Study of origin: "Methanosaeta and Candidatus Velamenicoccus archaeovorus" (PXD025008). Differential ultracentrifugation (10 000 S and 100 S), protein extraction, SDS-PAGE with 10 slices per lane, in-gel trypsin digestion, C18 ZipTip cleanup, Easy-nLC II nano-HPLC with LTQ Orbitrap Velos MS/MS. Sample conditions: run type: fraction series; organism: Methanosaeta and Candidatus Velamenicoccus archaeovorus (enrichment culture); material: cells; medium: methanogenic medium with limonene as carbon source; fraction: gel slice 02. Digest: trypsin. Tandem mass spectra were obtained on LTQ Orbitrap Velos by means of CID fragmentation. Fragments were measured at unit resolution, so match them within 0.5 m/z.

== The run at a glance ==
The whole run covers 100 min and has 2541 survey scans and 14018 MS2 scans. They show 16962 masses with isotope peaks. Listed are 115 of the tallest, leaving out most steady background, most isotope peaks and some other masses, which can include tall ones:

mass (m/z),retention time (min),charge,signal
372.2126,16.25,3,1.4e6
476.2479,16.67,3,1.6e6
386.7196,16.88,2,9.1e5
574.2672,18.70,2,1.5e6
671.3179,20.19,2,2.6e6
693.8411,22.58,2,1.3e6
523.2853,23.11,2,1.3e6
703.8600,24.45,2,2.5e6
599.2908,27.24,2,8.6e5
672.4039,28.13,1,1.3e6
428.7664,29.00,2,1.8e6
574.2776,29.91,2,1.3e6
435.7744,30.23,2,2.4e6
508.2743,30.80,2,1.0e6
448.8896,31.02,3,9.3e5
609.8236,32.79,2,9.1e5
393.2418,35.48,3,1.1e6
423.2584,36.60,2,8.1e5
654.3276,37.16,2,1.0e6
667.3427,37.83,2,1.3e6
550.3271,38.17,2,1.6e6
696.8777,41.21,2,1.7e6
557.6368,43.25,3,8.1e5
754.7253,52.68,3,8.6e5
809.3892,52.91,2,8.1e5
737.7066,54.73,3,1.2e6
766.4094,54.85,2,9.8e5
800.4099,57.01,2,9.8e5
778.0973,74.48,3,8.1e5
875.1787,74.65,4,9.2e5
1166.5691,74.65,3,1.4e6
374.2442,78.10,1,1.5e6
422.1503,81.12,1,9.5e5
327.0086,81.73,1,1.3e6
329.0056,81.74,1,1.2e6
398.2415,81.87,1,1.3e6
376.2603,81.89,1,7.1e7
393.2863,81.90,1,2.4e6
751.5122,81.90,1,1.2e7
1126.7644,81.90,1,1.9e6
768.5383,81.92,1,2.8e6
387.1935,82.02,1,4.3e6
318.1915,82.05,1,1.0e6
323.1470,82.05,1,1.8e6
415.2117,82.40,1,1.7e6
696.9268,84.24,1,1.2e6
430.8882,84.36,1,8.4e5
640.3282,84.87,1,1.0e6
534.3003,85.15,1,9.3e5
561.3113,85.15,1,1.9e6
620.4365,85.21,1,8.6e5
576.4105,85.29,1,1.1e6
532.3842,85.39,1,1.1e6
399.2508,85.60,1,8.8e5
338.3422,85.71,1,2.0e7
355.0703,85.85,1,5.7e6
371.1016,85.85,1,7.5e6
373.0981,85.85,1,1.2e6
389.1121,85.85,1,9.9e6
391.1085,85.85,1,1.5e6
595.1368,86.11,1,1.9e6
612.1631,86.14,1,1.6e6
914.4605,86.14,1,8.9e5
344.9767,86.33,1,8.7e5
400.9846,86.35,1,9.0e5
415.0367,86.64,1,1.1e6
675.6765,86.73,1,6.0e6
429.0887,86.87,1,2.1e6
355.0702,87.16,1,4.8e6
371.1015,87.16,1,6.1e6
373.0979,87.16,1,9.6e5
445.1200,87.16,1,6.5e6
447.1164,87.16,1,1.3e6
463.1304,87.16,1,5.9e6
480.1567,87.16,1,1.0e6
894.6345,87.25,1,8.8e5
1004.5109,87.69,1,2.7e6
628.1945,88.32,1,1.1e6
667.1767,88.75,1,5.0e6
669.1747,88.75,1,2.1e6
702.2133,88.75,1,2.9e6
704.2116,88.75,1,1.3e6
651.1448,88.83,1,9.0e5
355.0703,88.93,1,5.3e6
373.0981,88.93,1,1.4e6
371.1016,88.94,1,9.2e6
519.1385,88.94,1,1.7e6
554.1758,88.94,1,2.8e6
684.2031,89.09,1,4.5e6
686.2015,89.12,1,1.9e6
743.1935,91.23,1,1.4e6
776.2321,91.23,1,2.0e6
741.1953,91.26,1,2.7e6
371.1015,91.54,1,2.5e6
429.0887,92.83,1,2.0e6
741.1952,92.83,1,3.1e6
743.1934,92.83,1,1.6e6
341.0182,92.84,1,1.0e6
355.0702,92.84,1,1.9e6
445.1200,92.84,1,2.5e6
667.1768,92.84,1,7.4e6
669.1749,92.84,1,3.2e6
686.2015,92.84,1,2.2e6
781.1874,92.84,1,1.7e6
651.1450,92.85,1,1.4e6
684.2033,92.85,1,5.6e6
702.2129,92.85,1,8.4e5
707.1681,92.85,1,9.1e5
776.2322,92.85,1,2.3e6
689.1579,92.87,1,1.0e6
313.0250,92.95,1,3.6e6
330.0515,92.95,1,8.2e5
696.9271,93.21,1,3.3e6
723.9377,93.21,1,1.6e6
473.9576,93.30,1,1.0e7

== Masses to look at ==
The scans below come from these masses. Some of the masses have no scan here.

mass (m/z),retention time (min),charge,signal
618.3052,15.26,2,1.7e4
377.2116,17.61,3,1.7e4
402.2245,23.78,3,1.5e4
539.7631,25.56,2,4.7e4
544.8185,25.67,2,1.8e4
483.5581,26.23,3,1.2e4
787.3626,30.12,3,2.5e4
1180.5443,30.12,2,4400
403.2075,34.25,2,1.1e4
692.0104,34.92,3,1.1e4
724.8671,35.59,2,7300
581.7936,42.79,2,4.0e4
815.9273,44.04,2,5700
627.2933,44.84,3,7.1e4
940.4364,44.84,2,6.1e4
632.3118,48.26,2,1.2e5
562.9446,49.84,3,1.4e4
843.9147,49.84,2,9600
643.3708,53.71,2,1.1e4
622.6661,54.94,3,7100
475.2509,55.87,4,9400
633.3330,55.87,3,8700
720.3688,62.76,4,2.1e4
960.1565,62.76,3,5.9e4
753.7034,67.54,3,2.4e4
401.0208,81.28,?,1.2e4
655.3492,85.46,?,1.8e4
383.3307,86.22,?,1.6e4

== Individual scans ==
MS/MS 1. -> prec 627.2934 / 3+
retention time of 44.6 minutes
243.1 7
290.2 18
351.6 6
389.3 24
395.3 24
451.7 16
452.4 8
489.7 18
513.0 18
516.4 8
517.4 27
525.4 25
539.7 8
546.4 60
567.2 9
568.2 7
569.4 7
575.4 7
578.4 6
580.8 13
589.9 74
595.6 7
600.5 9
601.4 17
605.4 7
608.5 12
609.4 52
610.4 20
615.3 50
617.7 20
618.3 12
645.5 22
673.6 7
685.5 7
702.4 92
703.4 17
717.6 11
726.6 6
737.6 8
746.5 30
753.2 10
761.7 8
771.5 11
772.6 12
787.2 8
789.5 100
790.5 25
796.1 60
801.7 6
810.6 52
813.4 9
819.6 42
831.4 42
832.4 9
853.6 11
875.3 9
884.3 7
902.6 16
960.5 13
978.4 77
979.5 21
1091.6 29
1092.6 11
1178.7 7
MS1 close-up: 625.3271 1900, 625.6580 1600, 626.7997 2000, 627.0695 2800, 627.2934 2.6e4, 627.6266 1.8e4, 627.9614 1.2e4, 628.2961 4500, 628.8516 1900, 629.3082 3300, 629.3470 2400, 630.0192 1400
Match: IEDAGDTEFLSGQQVDR - 0.99
Peak identities: 290.2 (y(2)); 389.3 (y(3)); 517.4 (y(4)); 645.5 (y(5)); 789.5 (y(7)); 395.3 (y(7)²⁺); 902.6 (y(8)); 451.7 (y(8)²⁺); 525.4 (y(9)²⁺); 726.6 (y(13)²⁺); 819.6 (y(15)²⁺); 884.3 (y(16)²⁺); 243.1 (b(2)); 601.4 (b(6)); 831.4 (b(8)); 978.4 (b(9)); 489.7 (b(9)²⁺); 1091.6 (b(10)); 546.4 (b(10)²⁺); 618.3 (b(12)²⁺); 746.5 (b(14)²⁺); 796.1 (b(15)²⁺); 853.6 (b(16)²⁺); 685.5 (y(6)-NH3); 771.5 (y(7)-H2O); 516.4 (y(9)-H2O²⁺); 717.6 (y(13)-H2O²⁺); 810.6 (y(15)-H2O²⁺); 813.4 (b(8)-H2O); 960.5 (b(9)-H2O); 609.4 (b(12)-H2O²⁺); 673.6 (b(13)-H2O²⁺); 737.6 (b(14)-H2O²⁺); 589.9 (y(10)²⁺ or b(11)²⁺); 702.4 (y(6) or b(7)); 790.5 (y(7)+i); 832.4 (b(8)+i); 979.5 (b(9)+i); 1092.6 (b(10)+i)

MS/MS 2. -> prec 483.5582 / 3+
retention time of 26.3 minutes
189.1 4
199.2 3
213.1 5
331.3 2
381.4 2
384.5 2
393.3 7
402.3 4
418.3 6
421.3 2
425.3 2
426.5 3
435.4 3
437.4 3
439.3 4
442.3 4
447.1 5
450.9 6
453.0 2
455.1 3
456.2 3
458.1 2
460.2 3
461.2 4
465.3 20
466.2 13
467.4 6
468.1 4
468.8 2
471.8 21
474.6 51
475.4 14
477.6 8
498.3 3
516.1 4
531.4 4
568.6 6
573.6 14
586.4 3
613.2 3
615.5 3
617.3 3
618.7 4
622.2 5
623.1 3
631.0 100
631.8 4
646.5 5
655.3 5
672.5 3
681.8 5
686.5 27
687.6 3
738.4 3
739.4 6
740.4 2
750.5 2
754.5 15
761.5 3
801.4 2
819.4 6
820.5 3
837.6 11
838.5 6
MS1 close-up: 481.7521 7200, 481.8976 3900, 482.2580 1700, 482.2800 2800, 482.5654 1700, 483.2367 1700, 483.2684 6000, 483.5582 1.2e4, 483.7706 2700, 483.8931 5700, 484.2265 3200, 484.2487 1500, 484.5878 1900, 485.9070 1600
Match: STDDRIDDLNER - 0.99
Peak identities: 418.3 (y(3)); 531.4 (y(4)); 646.5 (y(5)); 631.0 (y(10)²⁺); 189.1 (b(2)); 573.6 (y(9)²⁺ or b(10)²⁺)

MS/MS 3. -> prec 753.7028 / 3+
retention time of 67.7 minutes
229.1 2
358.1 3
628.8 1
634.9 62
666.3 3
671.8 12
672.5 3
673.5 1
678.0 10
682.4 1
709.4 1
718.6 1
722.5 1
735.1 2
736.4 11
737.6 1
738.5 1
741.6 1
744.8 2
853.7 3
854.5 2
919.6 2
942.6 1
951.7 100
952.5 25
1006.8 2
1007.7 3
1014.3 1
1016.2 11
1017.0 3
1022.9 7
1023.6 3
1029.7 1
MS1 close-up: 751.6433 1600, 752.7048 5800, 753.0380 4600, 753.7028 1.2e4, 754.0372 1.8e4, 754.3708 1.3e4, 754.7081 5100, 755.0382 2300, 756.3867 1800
Match: DLEPVNM(ox)LAIDEYDHVLTR - 0.75; else something else - 0.25
Peak identities: 666.3 (y(11)²⁺); 853.7 (y(14)²⁺); 951.7 (y(16)²⁺); 634.9 (y(16)³⁺); 1016.2 (y(17)²⁺); 678.0 (y(17)³⁺); 358.1 (b(3)); 671.8 (y(17)-H2O³⁺)

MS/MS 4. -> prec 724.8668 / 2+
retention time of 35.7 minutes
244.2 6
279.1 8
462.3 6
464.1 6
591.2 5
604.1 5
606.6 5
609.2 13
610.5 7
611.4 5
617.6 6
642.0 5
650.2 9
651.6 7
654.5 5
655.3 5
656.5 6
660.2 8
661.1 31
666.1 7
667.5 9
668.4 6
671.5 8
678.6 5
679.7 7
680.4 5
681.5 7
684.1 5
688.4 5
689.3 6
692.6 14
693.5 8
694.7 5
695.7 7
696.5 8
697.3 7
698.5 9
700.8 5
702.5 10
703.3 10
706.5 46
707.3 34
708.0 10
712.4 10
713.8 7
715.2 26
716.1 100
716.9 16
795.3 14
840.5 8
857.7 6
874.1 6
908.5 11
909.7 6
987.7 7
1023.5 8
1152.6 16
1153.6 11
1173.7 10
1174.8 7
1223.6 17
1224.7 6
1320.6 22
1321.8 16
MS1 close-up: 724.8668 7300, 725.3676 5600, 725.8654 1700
Match: KPAEDISVFGEEK - 0.99
Peak identities: 462.3 (y(4)); 609.2 (y(5)); 795.3 (y(7)); 908.5 (y(8)); 1023.5 (y(9)); 1152.6 (y(10)); 1223.6 (y(11)); 1320.6 (y(12)); 661.1 (y(12)²⁺); 840.5 (b(8)); 1173.7 (b(11)); 591.2 (y(5)-H2O); 279.1 (b(3)-H2O); 716.1 (precursor-H2O²⁺); 909.7 (y(8)+i); 1153.6 (y(10)+i); 1174.8 (b(11)+i); 1224.7 (y(11)+i); 1321.8 (y(12)+i)

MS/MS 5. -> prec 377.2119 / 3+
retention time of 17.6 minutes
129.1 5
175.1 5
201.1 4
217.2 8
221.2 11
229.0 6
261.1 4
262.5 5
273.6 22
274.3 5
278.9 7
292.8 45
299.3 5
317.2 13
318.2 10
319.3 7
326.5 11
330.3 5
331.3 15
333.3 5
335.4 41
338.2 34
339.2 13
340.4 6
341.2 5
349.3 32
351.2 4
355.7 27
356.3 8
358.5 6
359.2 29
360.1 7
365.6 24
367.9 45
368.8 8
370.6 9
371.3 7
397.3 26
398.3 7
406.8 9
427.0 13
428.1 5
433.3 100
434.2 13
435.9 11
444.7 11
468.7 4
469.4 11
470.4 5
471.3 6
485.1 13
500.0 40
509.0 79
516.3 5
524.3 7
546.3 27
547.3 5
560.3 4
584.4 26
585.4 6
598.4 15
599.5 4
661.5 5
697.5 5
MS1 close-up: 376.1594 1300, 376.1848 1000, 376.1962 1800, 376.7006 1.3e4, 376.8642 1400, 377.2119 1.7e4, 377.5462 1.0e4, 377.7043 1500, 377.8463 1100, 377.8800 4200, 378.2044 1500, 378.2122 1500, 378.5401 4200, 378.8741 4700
Match: IKQVDLN(deam)GNK - 0.90; else IKQVDLNGN(deam)K - 0.10
Peak identities (first sequence): 261.1 (y(2)); 433.3 (y(4)); 217.2 (y(4)²⁺); 546.3 (y(5)); 273.6 (y(5)²⁺); 661.5 (y(6)); 331.3 (y(6)²⁺); 444.7 (y(8)²⁺); 509.0 (y(9)²⁺); 469.4 (b(4)); 584.4 (b(5)); 292.8 (b(5)²⁺); 697.5 (b(6)); 349.3 (b(6)²⁺); 406.8 (b(7)²⁺); 434.2 (y(4)+i); 547.3 (y(5)+i); 585.4 (b(5)+i)

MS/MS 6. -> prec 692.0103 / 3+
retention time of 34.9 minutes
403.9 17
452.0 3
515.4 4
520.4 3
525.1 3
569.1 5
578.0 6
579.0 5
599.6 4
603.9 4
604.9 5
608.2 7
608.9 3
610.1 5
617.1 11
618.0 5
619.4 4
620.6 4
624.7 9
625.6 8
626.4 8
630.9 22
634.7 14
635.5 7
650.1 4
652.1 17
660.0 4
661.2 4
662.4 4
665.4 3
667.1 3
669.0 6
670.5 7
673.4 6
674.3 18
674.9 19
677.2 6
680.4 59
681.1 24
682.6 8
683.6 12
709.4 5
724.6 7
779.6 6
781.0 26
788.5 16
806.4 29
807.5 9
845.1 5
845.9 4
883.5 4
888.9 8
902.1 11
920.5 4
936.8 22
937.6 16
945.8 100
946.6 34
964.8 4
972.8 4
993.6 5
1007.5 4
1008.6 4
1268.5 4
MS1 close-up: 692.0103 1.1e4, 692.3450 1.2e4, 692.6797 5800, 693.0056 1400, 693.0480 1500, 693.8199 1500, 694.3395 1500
Match: AISNIQDHSTSNPTSFVQK - 0.99
Peak identities: 709.4 (y(6)); 806.4 (y(7)); 403.9 (y(7)²⁺); 920.5 (y(8)); 1007.5 (y(9)); 667.1 (y(12)²⁺); 788.5 (y(14)²⁺); 845.1 (y(15)²⁺); 902.1 (y(16)²⁺); 945.8 (y(17)²⁺); 630.9 (y(17)³⁺); 578.0 (b(11)²⁺); 1268.5 (b(12)); 634.7 (b(12)²⁺); 683.6 (b(13)²⁺); 674.3 (b(13)-H2O²⁺); 807.5 (y(7)+i)

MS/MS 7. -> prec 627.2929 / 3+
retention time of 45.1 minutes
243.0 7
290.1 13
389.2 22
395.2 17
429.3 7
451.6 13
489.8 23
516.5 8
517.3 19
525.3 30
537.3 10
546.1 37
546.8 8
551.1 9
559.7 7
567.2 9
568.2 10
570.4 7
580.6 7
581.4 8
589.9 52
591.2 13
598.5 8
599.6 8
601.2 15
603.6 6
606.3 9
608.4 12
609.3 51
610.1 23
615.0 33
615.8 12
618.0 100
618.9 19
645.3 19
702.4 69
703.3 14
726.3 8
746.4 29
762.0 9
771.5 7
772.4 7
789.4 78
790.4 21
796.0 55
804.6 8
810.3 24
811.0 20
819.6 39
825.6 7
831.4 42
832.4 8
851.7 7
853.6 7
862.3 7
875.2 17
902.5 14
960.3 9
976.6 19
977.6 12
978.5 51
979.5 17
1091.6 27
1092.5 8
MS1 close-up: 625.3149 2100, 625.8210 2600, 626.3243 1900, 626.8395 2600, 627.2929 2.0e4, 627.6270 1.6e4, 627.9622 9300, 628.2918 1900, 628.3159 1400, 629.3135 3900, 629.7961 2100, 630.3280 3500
Same precursor as scan 1 and at about the same time. The peaks in common include that scan's y(5), y(7), y(7)²⁺, y(8), y(8)²⁺, y(9)²⁺, y(13)²⁺ and y(15)²⁺.
Match: IEDAGDTEFLSGQQVDR - 0.99
Peak identities: 290.1 (y(2)); 389.2 (y(3)); 517.3 (y(4)); 645.3 (y(5)); 789.4 (y(7)); 395.2 (y(7)²⁺); 902.5 (y(8)); 451.6 (y(8)²⁺); 525.3 (y(9)²⁺); 726.3 (y(13)²⁺); 762.0 (y(14)²⁺); 819.6 (y(15)²⁺); 429.3 (b(4)); 601.2 (b(6)); 831.4 (b(8)); 978.5 (b(9)); 489.8 (b(9)²⁺); 1091.6 (b(10)); 546.1 (b(10)²⁺); 746.4 (b(14)²⁺); 796.0 (b(15)²⁺); 853.6 (b(16)²⁺); 771.5 (y(7)-H2O); 772.4 (y(7)-NH3); 516.5 (y(9)-H2O²⁺); 537.3 (b(10)-H2O²⁺); 609.3 (b(12)-H2O²⁺); 589.9 (b(11)²⁺ or y(10)²⁺); 702.4 (y(6) or b(7)); 790.4 (y(7)+i); 832.4 (b(8)+i); 979.5 (b(9)+i); 1092.5 (b(10)+i)

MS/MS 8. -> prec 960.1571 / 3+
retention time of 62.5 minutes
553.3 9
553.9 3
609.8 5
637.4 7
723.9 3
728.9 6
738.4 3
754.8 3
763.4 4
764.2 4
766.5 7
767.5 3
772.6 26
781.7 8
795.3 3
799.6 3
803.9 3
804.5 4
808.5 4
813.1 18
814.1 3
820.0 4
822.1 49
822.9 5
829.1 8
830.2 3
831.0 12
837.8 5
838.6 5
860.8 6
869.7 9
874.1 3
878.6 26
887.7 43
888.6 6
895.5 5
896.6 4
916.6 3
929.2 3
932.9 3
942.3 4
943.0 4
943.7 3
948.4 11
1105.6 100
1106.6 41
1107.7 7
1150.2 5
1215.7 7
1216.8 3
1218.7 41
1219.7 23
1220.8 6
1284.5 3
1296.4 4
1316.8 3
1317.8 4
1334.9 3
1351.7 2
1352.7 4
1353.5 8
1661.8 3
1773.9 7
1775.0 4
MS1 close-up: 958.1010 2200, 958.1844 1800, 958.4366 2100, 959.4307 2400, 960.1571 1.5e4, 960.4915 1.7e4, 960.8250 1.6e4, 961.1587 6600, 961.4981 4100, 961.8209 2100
Match: VLVDSDEEKTVTTGSVLPLEEGYELR - 0.90; else VLIDSDDEKTITSGSVLPLEEGYELR - 0.05
Peak identities (first sequence): 637.4 (y(5)); 766.5 (y(6)); 895.5 (y(7)); 1105.6 (y(9)); 553.3 (y(9)²⁺); 1218.7 (y(10)); 1317.8 (y(11)); 1215.7 (b(11)); 1316.8 (b(12)); 781.7 (b(15)²⁺); 831.0 (b(16)²⁺); 1773.9 (b(17)); 887.7 (b(17)²⁺); 1150.2 (b(22)²⁺); 1296.4 (b(24)²⁺); 1352.7 (b(25)²⁺); 772.6 (b(15)-H2O²⁺); 822.1 (b(16)-H2O²⁺); 878.6 (b(17)-H2O²⁺); 767.5 (y(6)+i); 896.6 (y(7)+i); 1106.6 (y(9)+i); 1216.8 (b(11)+i); 1219.7 (y(10)+i); 1775.0 (b(17)+i)

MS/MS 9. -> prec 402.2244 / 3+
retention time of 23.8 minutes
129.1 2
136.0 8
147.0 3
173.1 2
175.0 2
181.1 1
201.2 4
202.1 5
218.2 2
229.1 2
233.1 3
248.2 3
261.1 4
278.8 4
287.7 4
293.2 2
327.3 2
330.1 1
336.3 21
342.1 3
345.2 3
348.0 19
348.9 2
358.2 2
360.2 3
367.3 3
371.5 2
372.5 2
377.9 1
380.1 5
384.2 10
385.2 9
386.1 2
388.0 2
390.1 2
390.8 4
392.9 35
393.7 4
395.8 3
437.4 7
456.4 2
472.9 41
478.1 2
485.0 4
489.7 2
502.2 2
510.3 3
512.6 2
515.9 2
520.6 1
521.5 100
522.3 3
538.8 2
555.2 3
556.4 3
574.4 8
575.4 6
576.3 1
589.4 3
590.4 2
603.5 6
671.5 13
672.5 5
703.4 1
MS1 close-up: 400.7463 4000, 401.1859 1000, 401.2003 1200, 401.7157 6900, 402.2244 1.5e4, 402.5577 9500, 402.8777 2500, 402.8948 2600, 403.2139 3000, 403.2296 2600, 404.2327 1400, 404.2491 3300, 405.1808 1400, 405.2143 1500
Match: YPAGLKEEVAK - 0.98
Peak identities: 147.0 (y(1)); 437.4 (y(8)²⁺); 472.9 (y(9)²⁺); 521.5 (y(10)²⁺); 348.0 (y(10)³⁺); 261.1 (b(2)); 502.2 (b(5)); 233.1 (a(2))

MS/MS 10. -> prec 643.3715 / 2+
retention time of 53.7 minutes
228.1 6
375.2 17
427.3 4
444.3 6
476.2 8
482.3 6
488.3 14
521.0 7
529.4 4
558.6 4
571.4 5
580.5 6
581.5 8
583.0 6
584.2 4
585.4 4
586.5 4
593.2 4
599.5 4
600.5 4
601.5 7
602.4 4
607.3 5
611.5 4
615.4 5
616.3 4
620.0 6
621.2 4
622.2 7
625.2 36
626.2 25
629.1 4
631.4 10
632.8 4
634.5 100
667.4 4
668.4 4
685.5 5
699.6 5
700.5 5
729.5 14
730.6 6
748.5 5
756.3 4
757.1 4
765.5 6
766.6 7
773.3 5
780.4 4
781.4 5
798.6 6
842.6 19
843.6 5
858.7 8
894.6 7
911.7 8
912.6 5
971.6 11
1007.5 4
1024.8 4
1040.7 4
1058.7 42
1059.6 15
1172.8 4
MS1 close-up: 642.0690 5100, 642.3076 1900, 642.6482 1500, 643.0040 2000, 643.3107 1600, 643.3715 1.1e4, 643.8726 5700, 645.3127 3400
Match: INSELQLIIDK - 0.99
Peak identities: 375.2 (y(3)); 488.3 (y(4)); 601.5 (y(5)); 729.5 (y(6)); 842.6 (y(7)); 971.6 (y(8)); 1058.7 (y(9)); 1172.8 (y(10)); 228.1 (b(2)); 444.3 (b(4)); 685.5 (b(6)); 798.6 (b(7)); 911.7 (b(8)); 1040.7 (y(9)-H2O); 427.3 (b(4)-NH3); 667.4 (b(6)-H2O); 668.4 (b(6)-NH3); 781.4 (b(7)-NH3); 894.6 (b(8)-NH3); 634.5 (precursor-H2O²⁺); 602.4 (y(5)+i); 730.6 (y(6)+i); 843.6 (y(7)+i); 912.6 (b(8)+i); 1059.6 (y(9)+i)

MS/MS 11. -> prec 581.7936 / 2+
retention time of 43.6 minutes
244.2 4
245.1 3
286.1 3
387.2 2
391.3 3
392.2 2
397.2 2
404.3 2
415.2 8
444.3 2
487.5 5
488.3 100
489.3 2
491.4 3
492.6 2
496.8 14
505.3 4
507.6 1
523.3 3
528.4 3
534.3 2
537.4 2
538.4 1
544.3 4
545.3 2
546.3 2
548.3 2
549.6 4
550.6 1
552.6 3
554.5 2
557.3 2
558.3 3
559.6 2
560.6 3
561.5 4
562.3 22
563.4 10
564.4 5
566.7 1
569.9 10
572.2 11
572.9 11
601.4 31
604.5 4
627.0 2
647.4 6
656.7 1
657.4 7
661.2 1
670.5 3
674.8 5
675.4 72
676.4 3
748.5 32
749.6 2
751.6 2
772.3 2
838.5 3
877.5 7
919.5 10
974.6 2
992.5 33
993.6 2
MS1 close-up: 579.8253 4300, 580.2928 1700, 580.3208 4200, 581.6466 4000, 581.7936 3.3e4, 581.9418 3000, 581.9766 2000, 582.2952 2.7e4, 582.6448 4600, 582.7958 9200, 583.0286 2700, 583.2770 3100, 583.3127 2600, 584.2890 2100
Match: AVDEFIPM(ox)PK - 0.99
Peak identities: 244.2 (y(2)); 391.3 (y(3)); 488.3 (y(4)); 601.4 (y(5)); 748.5 (y(6)); 877.5 (y(7)); 992.5 (y(8)); 496.8 (y(8)²⁺); 546.3 (y(9)²⁺); 286.1 (b(3)); 415.2 (b(4)); 562.3 (b(5)); 675.4 (b(6)); 772.3 (b(7)); 919.5 (b(8)); 544.3 (b(5)-H2O); 657.4 (b(6)-H2O); 647.4 (a(6)); 572.9 (precursor-H2O²⁺); 489.3 (y(4)+i); 545.3 (b(5)-H2O+i); 563.4 (b(5)+i); 676.4 (b(6)+i); 749.6 (y(6)+i); 993.6 (y(8)+i)

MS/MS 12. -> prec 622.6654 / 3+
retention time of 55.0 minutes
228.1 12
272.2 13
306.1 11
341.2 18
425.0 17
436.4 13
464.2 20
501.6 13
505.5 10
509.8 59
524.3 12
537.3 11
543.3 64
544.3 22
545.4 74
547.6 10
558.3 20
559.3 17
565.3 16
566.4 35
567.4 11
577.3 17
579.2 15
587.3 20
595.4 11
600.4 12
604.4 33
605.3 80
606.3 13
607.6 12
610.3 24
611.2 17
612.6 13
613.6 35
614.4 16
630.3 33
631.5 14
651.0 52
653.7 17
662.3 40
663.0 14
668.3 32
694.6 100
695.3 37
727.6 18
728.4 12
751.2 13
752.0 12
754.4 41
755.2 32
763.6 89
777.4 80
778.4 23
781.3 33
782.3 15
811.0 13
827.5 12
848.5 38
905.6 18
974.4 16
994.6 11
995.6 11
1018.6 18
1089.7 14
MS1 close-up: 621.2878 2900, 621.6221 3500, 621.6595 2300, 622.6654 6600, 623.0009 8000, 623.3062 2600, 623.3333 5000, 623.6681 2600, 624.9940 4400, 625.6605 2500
Match: LNIPQPNAGIAFSPAEAR - 0.99
Peak identities: 543.3 (y(5)); 272.2 (y(5)²⁺); 630.3 (y(6)); 777.4 (y(7)); 651.0 (y(13)²⁺); 763.6 (y(15)²⁺); 228.1 (b(2)); 341.2 (b(3)); 566.4 (b(5)); 905.6 (b(9)); 662.3 (b(13)²⁺); 509.8 (y(10)²⁺ or b(10)²⁺); 545.4 (y(11)²⁺ or b(11)²⁺); 811.0 (b(16)²⁺ or y(16)-H2O²⁺); 848.5 (y(8) or b(8)); 1018.6 (b(10) or y(10)); 1089.7 (y(11) or b(11)); 544.3 (y(5)+i); 567.4 (b(5)+i); 631.5 (y(6)+i); 778.4 (y(7)+i)

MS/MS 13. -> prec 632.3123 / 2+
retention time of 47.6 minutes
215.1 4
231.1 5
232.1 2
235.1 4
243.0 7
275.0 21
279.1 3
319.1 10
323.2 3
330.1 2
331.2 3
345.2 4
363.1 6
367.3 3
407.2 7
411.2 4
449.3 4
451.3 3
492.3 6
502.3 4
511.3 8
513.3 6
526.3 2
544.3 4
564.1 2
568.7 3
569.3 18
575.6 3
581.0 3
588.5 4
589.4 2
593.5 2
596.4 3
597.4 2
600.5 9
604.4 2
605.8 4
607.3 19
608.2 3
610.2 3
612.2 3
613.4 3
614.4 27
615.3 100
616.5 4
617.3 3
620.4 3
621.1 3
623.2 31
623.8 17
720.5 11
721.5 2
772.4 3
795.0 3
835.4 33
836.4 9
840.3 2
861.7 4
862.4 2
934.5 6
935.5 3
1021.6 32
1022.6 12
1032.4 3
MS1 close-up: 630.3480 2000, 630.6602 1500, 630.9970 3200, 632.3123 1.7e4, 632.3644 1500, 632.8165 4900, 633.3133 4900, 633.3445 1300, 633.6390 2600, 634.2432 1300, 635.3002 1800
Match: LESVDLDM(ox)LGR - 0.90
Peak identities: 232.1 (y(2)); 345.2 (y(3)); 492.3 (y(4)); 607.3 (y(5)); 720.5 (y(6)); 835.4 (y(7)); 934.5 (y(8)); 1021.6 (y(9)); 511.3 (y(9)²⁺); 330.1 (b(3)); 544.3 (b(5)); 772.4 (b(7)); 1032.4 (b(9)); 411.2 (b(4)-H2O); 526.3 (b(5)-H2O); 623.2 (precursor-H2O²⁺); 608.2 (y(5)+i); 721.5 (y(6)+i); 836.4 (y(7)+i); 935.5 (y(8)+i); 1022.6 (y(9)+i)

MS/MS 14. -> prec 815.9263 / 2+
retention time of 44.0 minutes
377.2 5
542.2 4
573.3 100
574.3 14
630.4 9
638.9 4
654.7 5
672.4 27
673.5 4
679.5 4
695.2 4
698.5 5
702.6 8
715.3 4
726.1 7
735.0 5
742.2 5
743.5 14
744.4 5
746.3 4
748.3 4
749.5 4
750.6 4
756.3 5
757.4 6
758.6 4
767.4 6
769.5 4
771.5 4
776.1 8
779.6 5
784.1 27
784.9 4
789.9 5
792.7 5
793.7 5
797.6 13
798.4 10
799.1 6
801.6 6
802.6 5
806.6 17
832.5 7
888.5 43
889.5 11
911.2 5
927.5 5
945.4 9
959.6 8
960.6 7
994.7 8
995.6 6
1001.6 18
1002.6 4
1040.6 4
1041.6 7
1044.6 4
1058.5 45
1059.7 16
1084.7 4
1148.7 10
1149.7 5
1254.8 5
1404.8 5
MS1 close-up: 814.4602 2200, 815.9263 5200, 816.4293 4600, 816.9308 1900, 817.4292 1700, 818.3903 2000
Match: LLGAQM(ox)ISEVPVSDR - 0.99
Peak identities: 377.2 (y(3)); 573.3 (y(5)); 672.4 (y(6)); 801.6 (y(7)); 888.5 (y(8)); 1001.6 (y(9)); 1148.7 (y(10)); 638.9 (y(11)²⁺); 1404.8 (y(13)); 630.4 (b(6)); 743.5 (b(7)); 959.6 (b(9)); 1058.5 (b(10)); 1254.8 (b(12)); 1040.6 (b(10)-H2O); 1041.6 (b(10)-NH3); 574.3 (y(5)+i); 673.5 (y(6)+i); 744.4 (b(7)+i); 889.5 (y(8)+i); 1002.6 (y(9)+i); 1059.7 (b(10)+i); 1149.7 (y(10)+i)

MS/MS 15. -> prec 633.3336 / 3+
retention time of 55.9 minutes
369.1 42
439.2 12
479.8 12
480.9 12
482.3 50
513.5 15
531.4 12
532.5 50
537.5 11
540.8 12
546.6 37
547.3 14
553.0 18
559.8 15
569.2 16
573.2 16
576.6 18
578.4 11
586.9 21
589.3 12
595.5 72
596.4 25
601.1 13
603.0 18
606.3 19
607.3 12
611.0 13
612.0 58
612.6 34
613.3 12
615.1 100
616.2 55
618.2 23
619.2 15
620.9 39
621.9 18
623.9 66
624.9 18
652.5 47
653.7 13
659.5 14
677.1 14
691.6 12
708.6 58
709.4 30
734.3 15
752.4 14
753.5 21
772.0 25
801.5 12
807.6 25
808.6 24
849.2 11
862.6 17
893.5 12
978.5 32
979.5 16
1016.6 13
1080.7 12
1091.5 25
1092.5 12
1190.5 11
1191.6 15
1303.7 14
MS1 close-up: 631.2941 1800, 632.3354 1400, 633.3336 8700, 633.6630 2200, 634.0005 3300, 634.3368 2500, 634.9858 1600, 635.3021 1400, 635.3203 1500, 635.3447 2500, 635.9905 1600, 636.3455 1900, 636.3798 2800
Match: M(ox)RDVTDEDIVLILGHR - 0.99
Peak identities: 369.1 (y(3)); 482.3 (y(4)); 595.5 (y(5)); 708.6 (y(6)); 807.6 (y(7)); 532.5 (y(14)³⁺); 734.3 (b(6)); 978.5 (b(8)); 1091.5 (b(9)); 546.6 (b(9)²⁺); 1303.7 (b(11)); 652.5 (b(11)²⁺); 862.6 (b(15)²⁺); 578.4 (y(5)-NH3); 537.5 (b(9)-H2O²⁺); 586.9 (b(10)-H2O²⁺); 596.4 (y(5)+i); 709.4 (y(6)+i); 979.5 (b(8)+i); 1092.5 (b(9)+i)

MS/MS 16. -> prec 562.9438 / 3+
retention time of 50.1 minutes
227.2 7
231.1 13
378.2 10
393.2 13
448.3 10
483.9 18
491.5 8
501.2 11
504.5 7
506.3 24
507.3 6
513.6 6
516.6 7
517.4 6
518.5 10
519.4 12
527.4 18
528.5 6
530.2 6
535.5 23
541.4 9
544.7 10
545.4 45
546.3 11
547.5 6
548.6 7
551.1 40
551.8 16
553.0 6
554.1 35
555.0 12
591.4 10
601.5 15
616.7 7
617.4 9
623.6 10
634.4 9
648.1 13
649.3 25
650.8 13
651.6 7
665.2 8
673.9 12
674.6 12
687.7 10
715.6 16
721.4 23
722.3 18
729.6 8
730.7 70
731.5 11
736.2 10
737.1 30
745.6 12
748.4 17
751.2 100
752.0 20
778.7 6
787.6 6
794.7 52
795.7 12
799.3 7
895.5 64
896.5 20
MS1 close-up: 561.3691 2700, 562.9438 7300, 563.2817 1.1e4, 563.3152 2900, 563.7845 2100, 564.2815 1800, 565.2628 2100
Match: IM(ox)GLSVYDASQLM(ox)AR - 0.90
Peak identities: 393.2 (y(3)); 506.3 (y(4)); 634.4 (y(5)); 721.4 (y(6)); 787.6 (y(14)²⁺); 617.4 (b(6)); 895.5 (b(8)); 448.3 (b(8)²⁺); 483.9 (b(9)²⁺); 591.4 (b(11)²⁺); 648.1 (b(12)²⁺); 518.5 (b(5) or b(10)-H2O²⁺); 507.3 (y(4)+i); 896.5 (b(8)+i)

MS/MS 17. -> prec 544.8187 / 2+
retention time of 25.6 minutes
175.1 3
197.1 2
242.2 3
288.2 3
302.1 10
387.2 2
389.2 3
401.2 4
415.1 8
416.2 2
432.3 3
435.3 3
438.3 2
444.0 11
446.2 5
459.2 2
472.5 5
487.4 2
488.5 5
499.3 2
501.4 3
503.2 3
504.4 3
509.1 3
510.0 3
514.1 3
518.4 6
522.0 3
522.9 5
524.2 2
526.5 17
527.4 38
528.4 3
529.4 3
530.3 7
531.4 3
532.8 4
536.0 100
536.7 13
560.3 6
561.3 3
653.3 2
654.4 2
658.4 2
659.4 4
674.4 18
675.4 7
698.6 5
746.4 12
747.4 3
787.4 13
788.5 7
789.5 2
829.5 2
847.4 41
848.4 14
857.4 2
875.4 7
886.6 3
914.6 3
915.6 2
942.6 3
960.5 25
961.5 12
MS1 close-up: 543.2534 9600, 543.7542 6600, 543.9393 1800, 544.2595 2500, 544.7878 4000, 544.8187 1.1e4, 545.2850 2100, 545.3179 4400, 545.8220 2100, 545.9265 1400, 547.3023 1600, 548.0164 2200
Match: KLTSEELIR - 0.99
Peak identities: 175.1 (y(1)); 288.2 (y(2)); 401.2 (y(3)); 530.3 (y(4)); 659.4 (y(5)); 746.4 (y(6)); 847.4 (y(7)); 960.5 (y(8)); 242.2 (b(2)); 914.6 (b(8)); 942.6 (y(8)-H2O); 536.0 (precursor-H2O²⁺); 747.4 (y(6)+i); 848.4 (y(7)+i); 915.6 (b(8)+i); 961.5 (y(8)+i)

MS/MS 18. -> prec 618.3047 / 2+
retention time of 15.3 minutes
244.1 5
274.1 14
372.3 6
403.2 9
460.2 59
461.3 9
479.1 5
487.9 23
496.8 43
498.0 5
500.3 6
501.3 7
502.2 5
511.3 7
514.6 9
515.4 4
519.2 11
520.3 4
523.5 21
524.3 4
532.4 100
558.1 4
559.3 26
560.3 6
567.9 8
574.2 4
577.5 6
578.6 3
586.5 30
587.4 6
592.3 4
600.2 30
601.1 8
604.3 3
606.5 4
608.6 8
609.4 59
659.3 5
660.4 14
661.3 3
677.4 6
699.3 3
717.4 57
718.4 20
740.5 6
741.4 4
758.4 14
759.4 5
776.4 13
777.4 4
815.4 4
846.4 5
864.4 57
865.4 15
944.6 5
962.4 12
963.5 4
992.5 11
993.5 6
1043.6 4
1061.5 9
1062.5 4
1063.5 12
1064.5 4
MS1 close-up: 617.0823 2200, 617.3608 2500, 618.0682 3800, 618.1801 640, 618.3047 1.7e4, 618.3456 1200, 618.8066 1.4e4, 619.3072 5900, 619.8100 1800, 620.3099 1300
Match: TAAQM(ox)GTVGEVR - 0.99
Peak identities: 274.1 (y(2)); 403.2 (y(3)); 460.2 (y(4)); 559.3 (y(5)); 660.4 (y(6)); 717.4 (y(7)); 864.4 (y(8)); 992.5 (y(9)); 496.8 (y(9)²⁺); 1063.5 (y(10)); 532.4 (y(10)²⁺); 567.9 (y(11)²⁺); 244.1 (b(3)); 372.3 (b(4)); 519.2 (b(5)); 677.4 (b(7)); 776.4 (b(8)); 962.4 (b(10)); 1061.5 (b(11)); 846.4 (y(8)-H2O); 487.9 (y(9)-H2O²⁺); 523.5 (y(10)-H2O²⁺); 501.3 (b(5)-H2O); 659.3 (b(7)-H2O); 758.4 (b(8)-H2O); 815.4 (b(9)-H2O); 609.4 (precursor-H2O²⁺); 461.3 (y(4)+i); 520.3 (b(5)+i); 560.3 (y(5)+i); 661.3 (y(6)+i); 718.4 (y(7)+i); 777.4 (b(8)+i); 865.4 (y(8)+i); 963.5 (b(10)+i); 993.5 (y(9)+i); 1062.5 (b(11)+i); 1064.5 (y(10)+i)

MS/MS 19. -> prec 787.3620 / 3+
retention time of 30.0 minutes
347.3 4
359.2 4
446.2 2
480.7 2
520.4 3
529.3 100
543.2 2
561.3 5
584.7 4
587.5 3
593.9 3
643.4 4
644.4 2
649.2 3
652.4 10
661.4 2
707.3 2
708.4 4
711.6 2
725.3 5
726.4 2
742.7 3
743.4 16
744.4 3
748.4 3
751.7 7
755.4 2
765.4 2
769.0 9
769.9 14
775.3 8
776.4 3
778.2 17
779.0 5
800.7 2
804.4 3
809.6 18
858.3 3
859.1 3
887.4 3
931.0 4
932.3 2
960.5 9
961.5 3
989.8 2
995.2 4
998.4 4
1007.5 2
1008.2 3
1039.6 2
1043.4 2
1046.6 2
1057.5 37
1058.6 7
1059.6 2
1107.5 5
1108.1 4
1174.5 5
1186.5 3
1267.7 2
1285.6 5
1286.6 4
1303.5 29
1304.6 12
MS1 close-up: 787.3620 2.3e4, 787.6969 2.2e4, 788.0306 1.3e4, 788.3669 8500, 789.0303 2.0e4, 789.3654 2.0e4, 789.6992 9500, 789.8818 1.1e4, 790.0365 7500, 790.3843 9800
Match: EIEQSGVDSTQEPPDSNTVAEK - 0.99
Peak identities: 347.3 (y(3)); 446.2 (y(4)); 661.4 (y(6)); 748.4 (y(7)); 960.5 (y(9)); 480.7 (y(9)²⁺); 1057.5 (y(10)); 1186.5 (y(11)); 593.9 (y(11)²⁺); 708.4 (y(13)²⁺); 809.6 (y(15)²⁺); 859.1 (y(16)²⁺); 887.4 (y(17)²⁺); 931.0 (y(18)²⁺); 858.3 (b(8)); 1046.6 (b(10)); 1174.5 (b(11)); 1303.5 (b(12)); 652.4 (b(12)²⁺); 725.3 (b(7)-H2O); 529.3 (y(10)²⁺ or y(5)-H2O); 743.4 (b(7) or y(14)-NH3²⁺); 726.4 (b(7)-H2O+i); 961.5 (y(9)+i); 1058.6 (y(10)+i); 1304.6 (b(12)+i)

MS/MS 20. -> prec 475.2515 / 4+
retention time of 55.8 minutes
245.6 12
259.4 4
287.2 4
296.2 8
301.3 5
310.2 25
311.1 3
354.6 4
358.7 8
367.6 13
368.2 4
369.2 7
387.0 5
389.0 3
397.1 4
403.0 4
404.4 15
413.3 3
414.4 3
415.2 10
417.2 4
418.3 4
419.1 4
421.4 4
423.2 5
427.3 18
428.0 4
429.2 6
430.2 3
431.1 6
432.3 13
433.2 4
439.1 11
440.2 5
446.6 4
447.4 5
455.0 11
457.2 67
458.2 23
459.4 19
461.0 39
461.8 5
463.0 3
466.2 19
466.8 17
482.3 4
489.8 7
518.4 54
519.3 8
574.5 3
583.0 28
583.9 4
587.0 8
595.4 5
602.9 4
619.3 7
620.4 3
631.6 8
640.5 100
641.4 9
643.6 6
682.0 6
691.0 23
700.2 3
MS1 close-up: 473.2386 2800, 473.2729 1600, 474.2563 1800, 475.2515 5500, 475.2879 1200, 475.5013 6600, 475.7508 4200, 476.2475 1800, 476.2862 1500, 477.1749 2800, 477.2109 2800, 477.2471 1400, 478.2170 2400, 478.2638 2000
Same neutral mass as scan 15, at another charge and at about the same time. Recurring here: scan 15's y(3), y(4) and y(5).
Match: M(ox)RDVTDEDIVLILGHR - 0.99
Peak identities: 369.2 (y(3)); 482.3 (y(4)); 595.4 (y(5)); 404.4 (y(7)²⁺); 461.0 (y(8)²⁺); 583.0 (y(10)²⁺); 640.5 (y(11)²⁺); 427.3 (y(11)³⁺); 691.0 (y(12)²⁺); 619.3 (b(5)); 310.2 (b(5)²⁺); 367.6 (b(6)²⁺); 432.3 (b(7)²⁺); 587.0 (b(10)-H2O²⁺); 518.4 (y(9)²⁺ or b(4)); 620.4 (b(5)+i)

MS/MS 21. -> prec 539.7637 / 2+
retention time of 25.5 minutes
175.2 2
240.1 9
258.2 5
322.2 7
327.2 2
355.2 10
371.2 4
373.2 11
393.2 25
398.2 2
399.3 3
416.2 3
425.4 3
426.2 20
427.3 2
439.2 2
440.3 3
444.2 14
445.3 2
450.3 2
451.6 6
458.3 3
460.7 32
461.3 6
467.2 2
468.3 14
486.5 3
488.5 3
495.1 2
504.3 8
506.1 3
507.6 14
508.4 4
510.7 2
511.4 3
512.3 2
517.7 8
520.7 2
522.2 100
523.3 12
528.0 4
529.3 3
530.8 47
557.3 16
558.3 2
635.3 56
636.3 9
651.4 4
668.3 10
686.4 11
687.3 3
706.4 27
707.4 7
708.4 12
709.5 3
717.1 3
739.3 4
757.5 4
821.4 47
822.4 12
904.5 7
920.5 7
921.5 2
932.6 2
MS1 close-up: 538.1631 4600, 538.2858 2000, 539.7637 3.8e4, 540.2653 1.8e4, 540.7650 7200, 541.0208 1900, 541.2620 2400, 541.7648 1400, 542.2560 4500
Match: ASVDAIEAM(ox)R - 0.99
Peak identities: 175.2 (y(1)); 322.2 (y(2)); 393.2 (y(3)); 522.2 (y(4)); 635.3 (y(5)); 706.4 (y(6)); 821.4 (y(7)); 920.5 (y(8)); 460.7 (y(8)²⁺); 258.2 (b(3)); 373.2 (b(4)); 444.2 (b(5)); 557.3 (b(6)); 686.4 (b(7)); 757.5 (b(8)); 904.5 (b(9)); 240.1 (b(3)-H2O); 355.2 (b(4)-H2O); 426.2 (b(5)-H2O); 668.3 (b(7)-H2O); 739.3 (b(8)-H2O); 529.3 (a(6)); 530.8 (precursor-H2O²⁺); 427.3 (b(5)-H2O+i); 445.3 (b(5)+i); 523.3 (y(4)+i); 558.3 (b(6)+i); 636.3 (y(5)+i); 687.3 (b(7)+i); 707.4 (y(6)+i); 822.4 (y(7)+i); 921.5 (y(8)+i)

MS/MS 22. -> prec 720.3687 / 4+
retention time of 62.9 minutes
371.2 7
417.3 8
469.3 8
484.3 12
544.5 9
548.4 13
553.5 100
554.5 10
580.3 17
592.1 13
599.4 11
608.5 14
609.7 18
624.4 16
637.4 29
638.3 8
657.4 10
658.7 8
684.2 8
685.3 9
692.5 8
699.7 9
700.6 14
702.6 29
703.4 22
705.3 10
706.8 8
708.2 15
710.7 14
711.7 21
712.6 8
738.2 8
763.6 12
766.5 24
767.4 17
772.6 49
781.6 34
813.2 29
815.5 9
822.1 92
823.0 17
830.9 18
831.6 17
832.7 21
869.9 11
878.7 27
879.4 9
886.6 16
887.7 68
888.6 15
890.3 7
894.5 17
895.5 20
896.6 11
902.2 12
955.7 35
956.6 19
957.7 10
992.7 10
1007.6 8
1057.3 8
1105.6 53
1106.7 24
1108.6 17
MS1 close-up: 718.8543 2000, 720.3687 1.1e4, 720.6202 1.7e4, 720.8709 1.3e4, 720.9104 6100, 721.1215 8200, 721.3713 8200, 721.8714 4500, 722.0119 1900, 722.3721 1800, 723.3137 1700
The same neutral mass as scan 8, at another charge and at about the same time. Shared peaks include that scan's b(15)²⁺, b(16)²⁺, b(17)²⁺, y(5), y(6), y(7), y(9) and y(9)²⁺.
Match: VLVDSDEEKTVTTGSVLPLEEGYELR - 0.90
Peak identities: 417.3 (y(3)); 580.3 (y(4)); 637.4 (y(5)); 766.5 (y(6)); 895.5 (y(7)); 1105.6 (y(9)); 553.5 (y(9)²⁺); 832.7 (y(15)²⁺); 608.5 (b(11)²⁺); 738.2 (b(14)²⁺); 781.6 (b(15)²⁺); 830.9 (b(16)²⁺); 887.7 (b(17)²⁺); 992.7 (b(19)²⁺); 1057.3 (b(20)²⁺); 772.6 (b(15)-H2O²⁺); 822.1 (b(16)-H2O²⁺); 878.7 (b(17)-H2O²⁺); 638.3 (y(5)+i); 896.6 (y(7)+i); 1106.7 (y(9)+i)

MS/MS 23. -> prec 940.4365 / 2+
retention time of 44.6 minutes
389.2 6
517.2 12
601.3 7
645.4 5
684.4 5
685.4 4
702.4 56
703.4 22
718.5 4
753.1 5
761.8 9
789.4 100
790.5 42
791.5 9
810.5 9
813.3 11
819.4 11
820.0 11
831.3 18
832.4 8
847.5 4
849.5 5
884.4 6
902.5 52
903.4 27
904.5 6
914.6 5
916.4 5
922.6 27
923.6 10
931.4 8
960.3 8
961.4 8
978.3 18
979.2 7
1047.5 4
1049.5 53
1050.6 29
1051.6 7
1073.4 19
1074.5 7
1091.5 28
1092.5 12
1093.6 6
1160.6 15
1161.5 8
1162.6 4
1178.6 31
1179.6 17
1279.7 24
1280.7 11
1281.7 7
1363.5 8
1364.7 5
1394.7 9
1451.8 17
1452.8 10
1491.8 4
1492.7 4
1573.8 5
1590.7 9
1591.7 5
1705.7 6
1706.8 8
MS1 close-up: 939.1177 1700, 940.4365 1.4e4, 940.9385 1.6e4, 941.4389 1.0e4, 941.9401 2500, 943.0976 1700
Same neutral mass as scan 1, at another charge and at about the same time. The peaks in common include that scan's b(9), b(10), y(3), y(4), y(5), y(7), y(8) and y(15)²⁺.
Match: IEDAGDTEFLSGQQVDR - 0.99
Peak identities: 389.2 (y(3)); 517.2 (y(4)); 645.4 (y(5)); 702.4 (y(6)); 789.4 (y(7)); 902.5 (y(8)); 1049.5 (y(9)); 1178.6 (y(10)); 1279.7 (y(11)); 1394.7 (y(12)); 1451.8 (y(13)); 761.8 (y(14)²⁺); 819.4 (y(15)²⁺); 601.3 (b(6)); 831.3 (b(8)); 978.3 (b(9)); 1091.5 (b(10)); 1363.5 (b(13)); 1491.8 (b(14)); 1590.7 (b(15)); 1705.7 (b(16)); 810.5 (y(15)-H2O²⁺); 813.3 (b(8)-H2O); 1073.4 (b(10)-H2O); 1573.8 (b(15)-NH3); 1160.6 (y(10)-H2O or b(11)-H2O); 931.4 (precursor-H2O²⁺); 703.4 (y(6)+i); 790.5 (y(7)+i); 832.4 (b(8)+i); 903.4 (y(8)+i); 979.2 (b(9)+i); 1050.6 (y(9)+i); 1092.5 (b(10)+i); 1179.6 (y(10)+i); 1280.7 (y(11)+i); 1364.7 (b(13)+i); 1452.8 (y(13)+i); 1492.7 (b(14)+i); 1591.7 (b(15)+i)

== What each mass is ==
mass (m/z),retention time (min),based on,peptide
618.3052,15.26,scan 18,TAAQM(ox)GTVGEVR
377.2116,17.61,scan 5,IKQVDLN(deam)GNK (site uncertain)
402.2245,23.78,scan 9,YPAGLKEEVAK
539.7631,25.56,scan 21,ASVDAIEAM(ox)R
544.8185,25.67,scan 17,KLTSEELIR
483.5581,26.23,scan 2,STDDRIDDLNER
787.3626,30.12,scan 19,EIEQSGVDSTQEPPDSNTVAEK
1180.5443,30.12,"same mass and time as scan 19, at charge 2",EIEQSGVDSTQEPPDSNTVAEK
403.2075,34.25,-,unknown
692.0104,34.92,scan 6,AISNIQDHSTSNPTSFVQK
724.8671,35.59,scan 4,KPAEDISVFGEEK
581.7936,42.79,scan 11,AVDEFIPM(ox)PK
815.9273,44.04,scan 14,LLGAQM(ox)ISEVPVSDR
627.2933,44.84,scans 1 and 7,IEDAGDTEFLSGQQVDR
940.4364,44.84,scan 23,IEDAGDTEFLSGQQVDR
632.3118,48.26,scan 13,LESVDLDM(ox)LGR
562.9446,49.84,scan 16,IM(ox)GLSVYDASQLM(ox)AR
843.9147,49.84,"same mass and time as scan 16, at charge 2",IM(ox)GLSVYDASQLM(ox)AR
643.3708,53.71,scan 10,INSELQLIIDK
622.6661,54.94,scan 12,LNIPQPNAGIAFSPAEAR
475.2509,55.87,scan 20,M(ox)RDVTDEDIVLILGHR
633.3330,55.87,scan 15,M(ox)RDVTDEDIVLILGHR
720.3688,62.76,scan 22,VLVDSDEEKTVTTGSVLPLEEGYELR
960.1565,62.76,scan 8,VLVDSDEEKTVTTGSVLPLEEGYELR
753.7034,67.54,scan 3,DLEPVNM(ox)LAIDEYDHVLTR (uncertain)
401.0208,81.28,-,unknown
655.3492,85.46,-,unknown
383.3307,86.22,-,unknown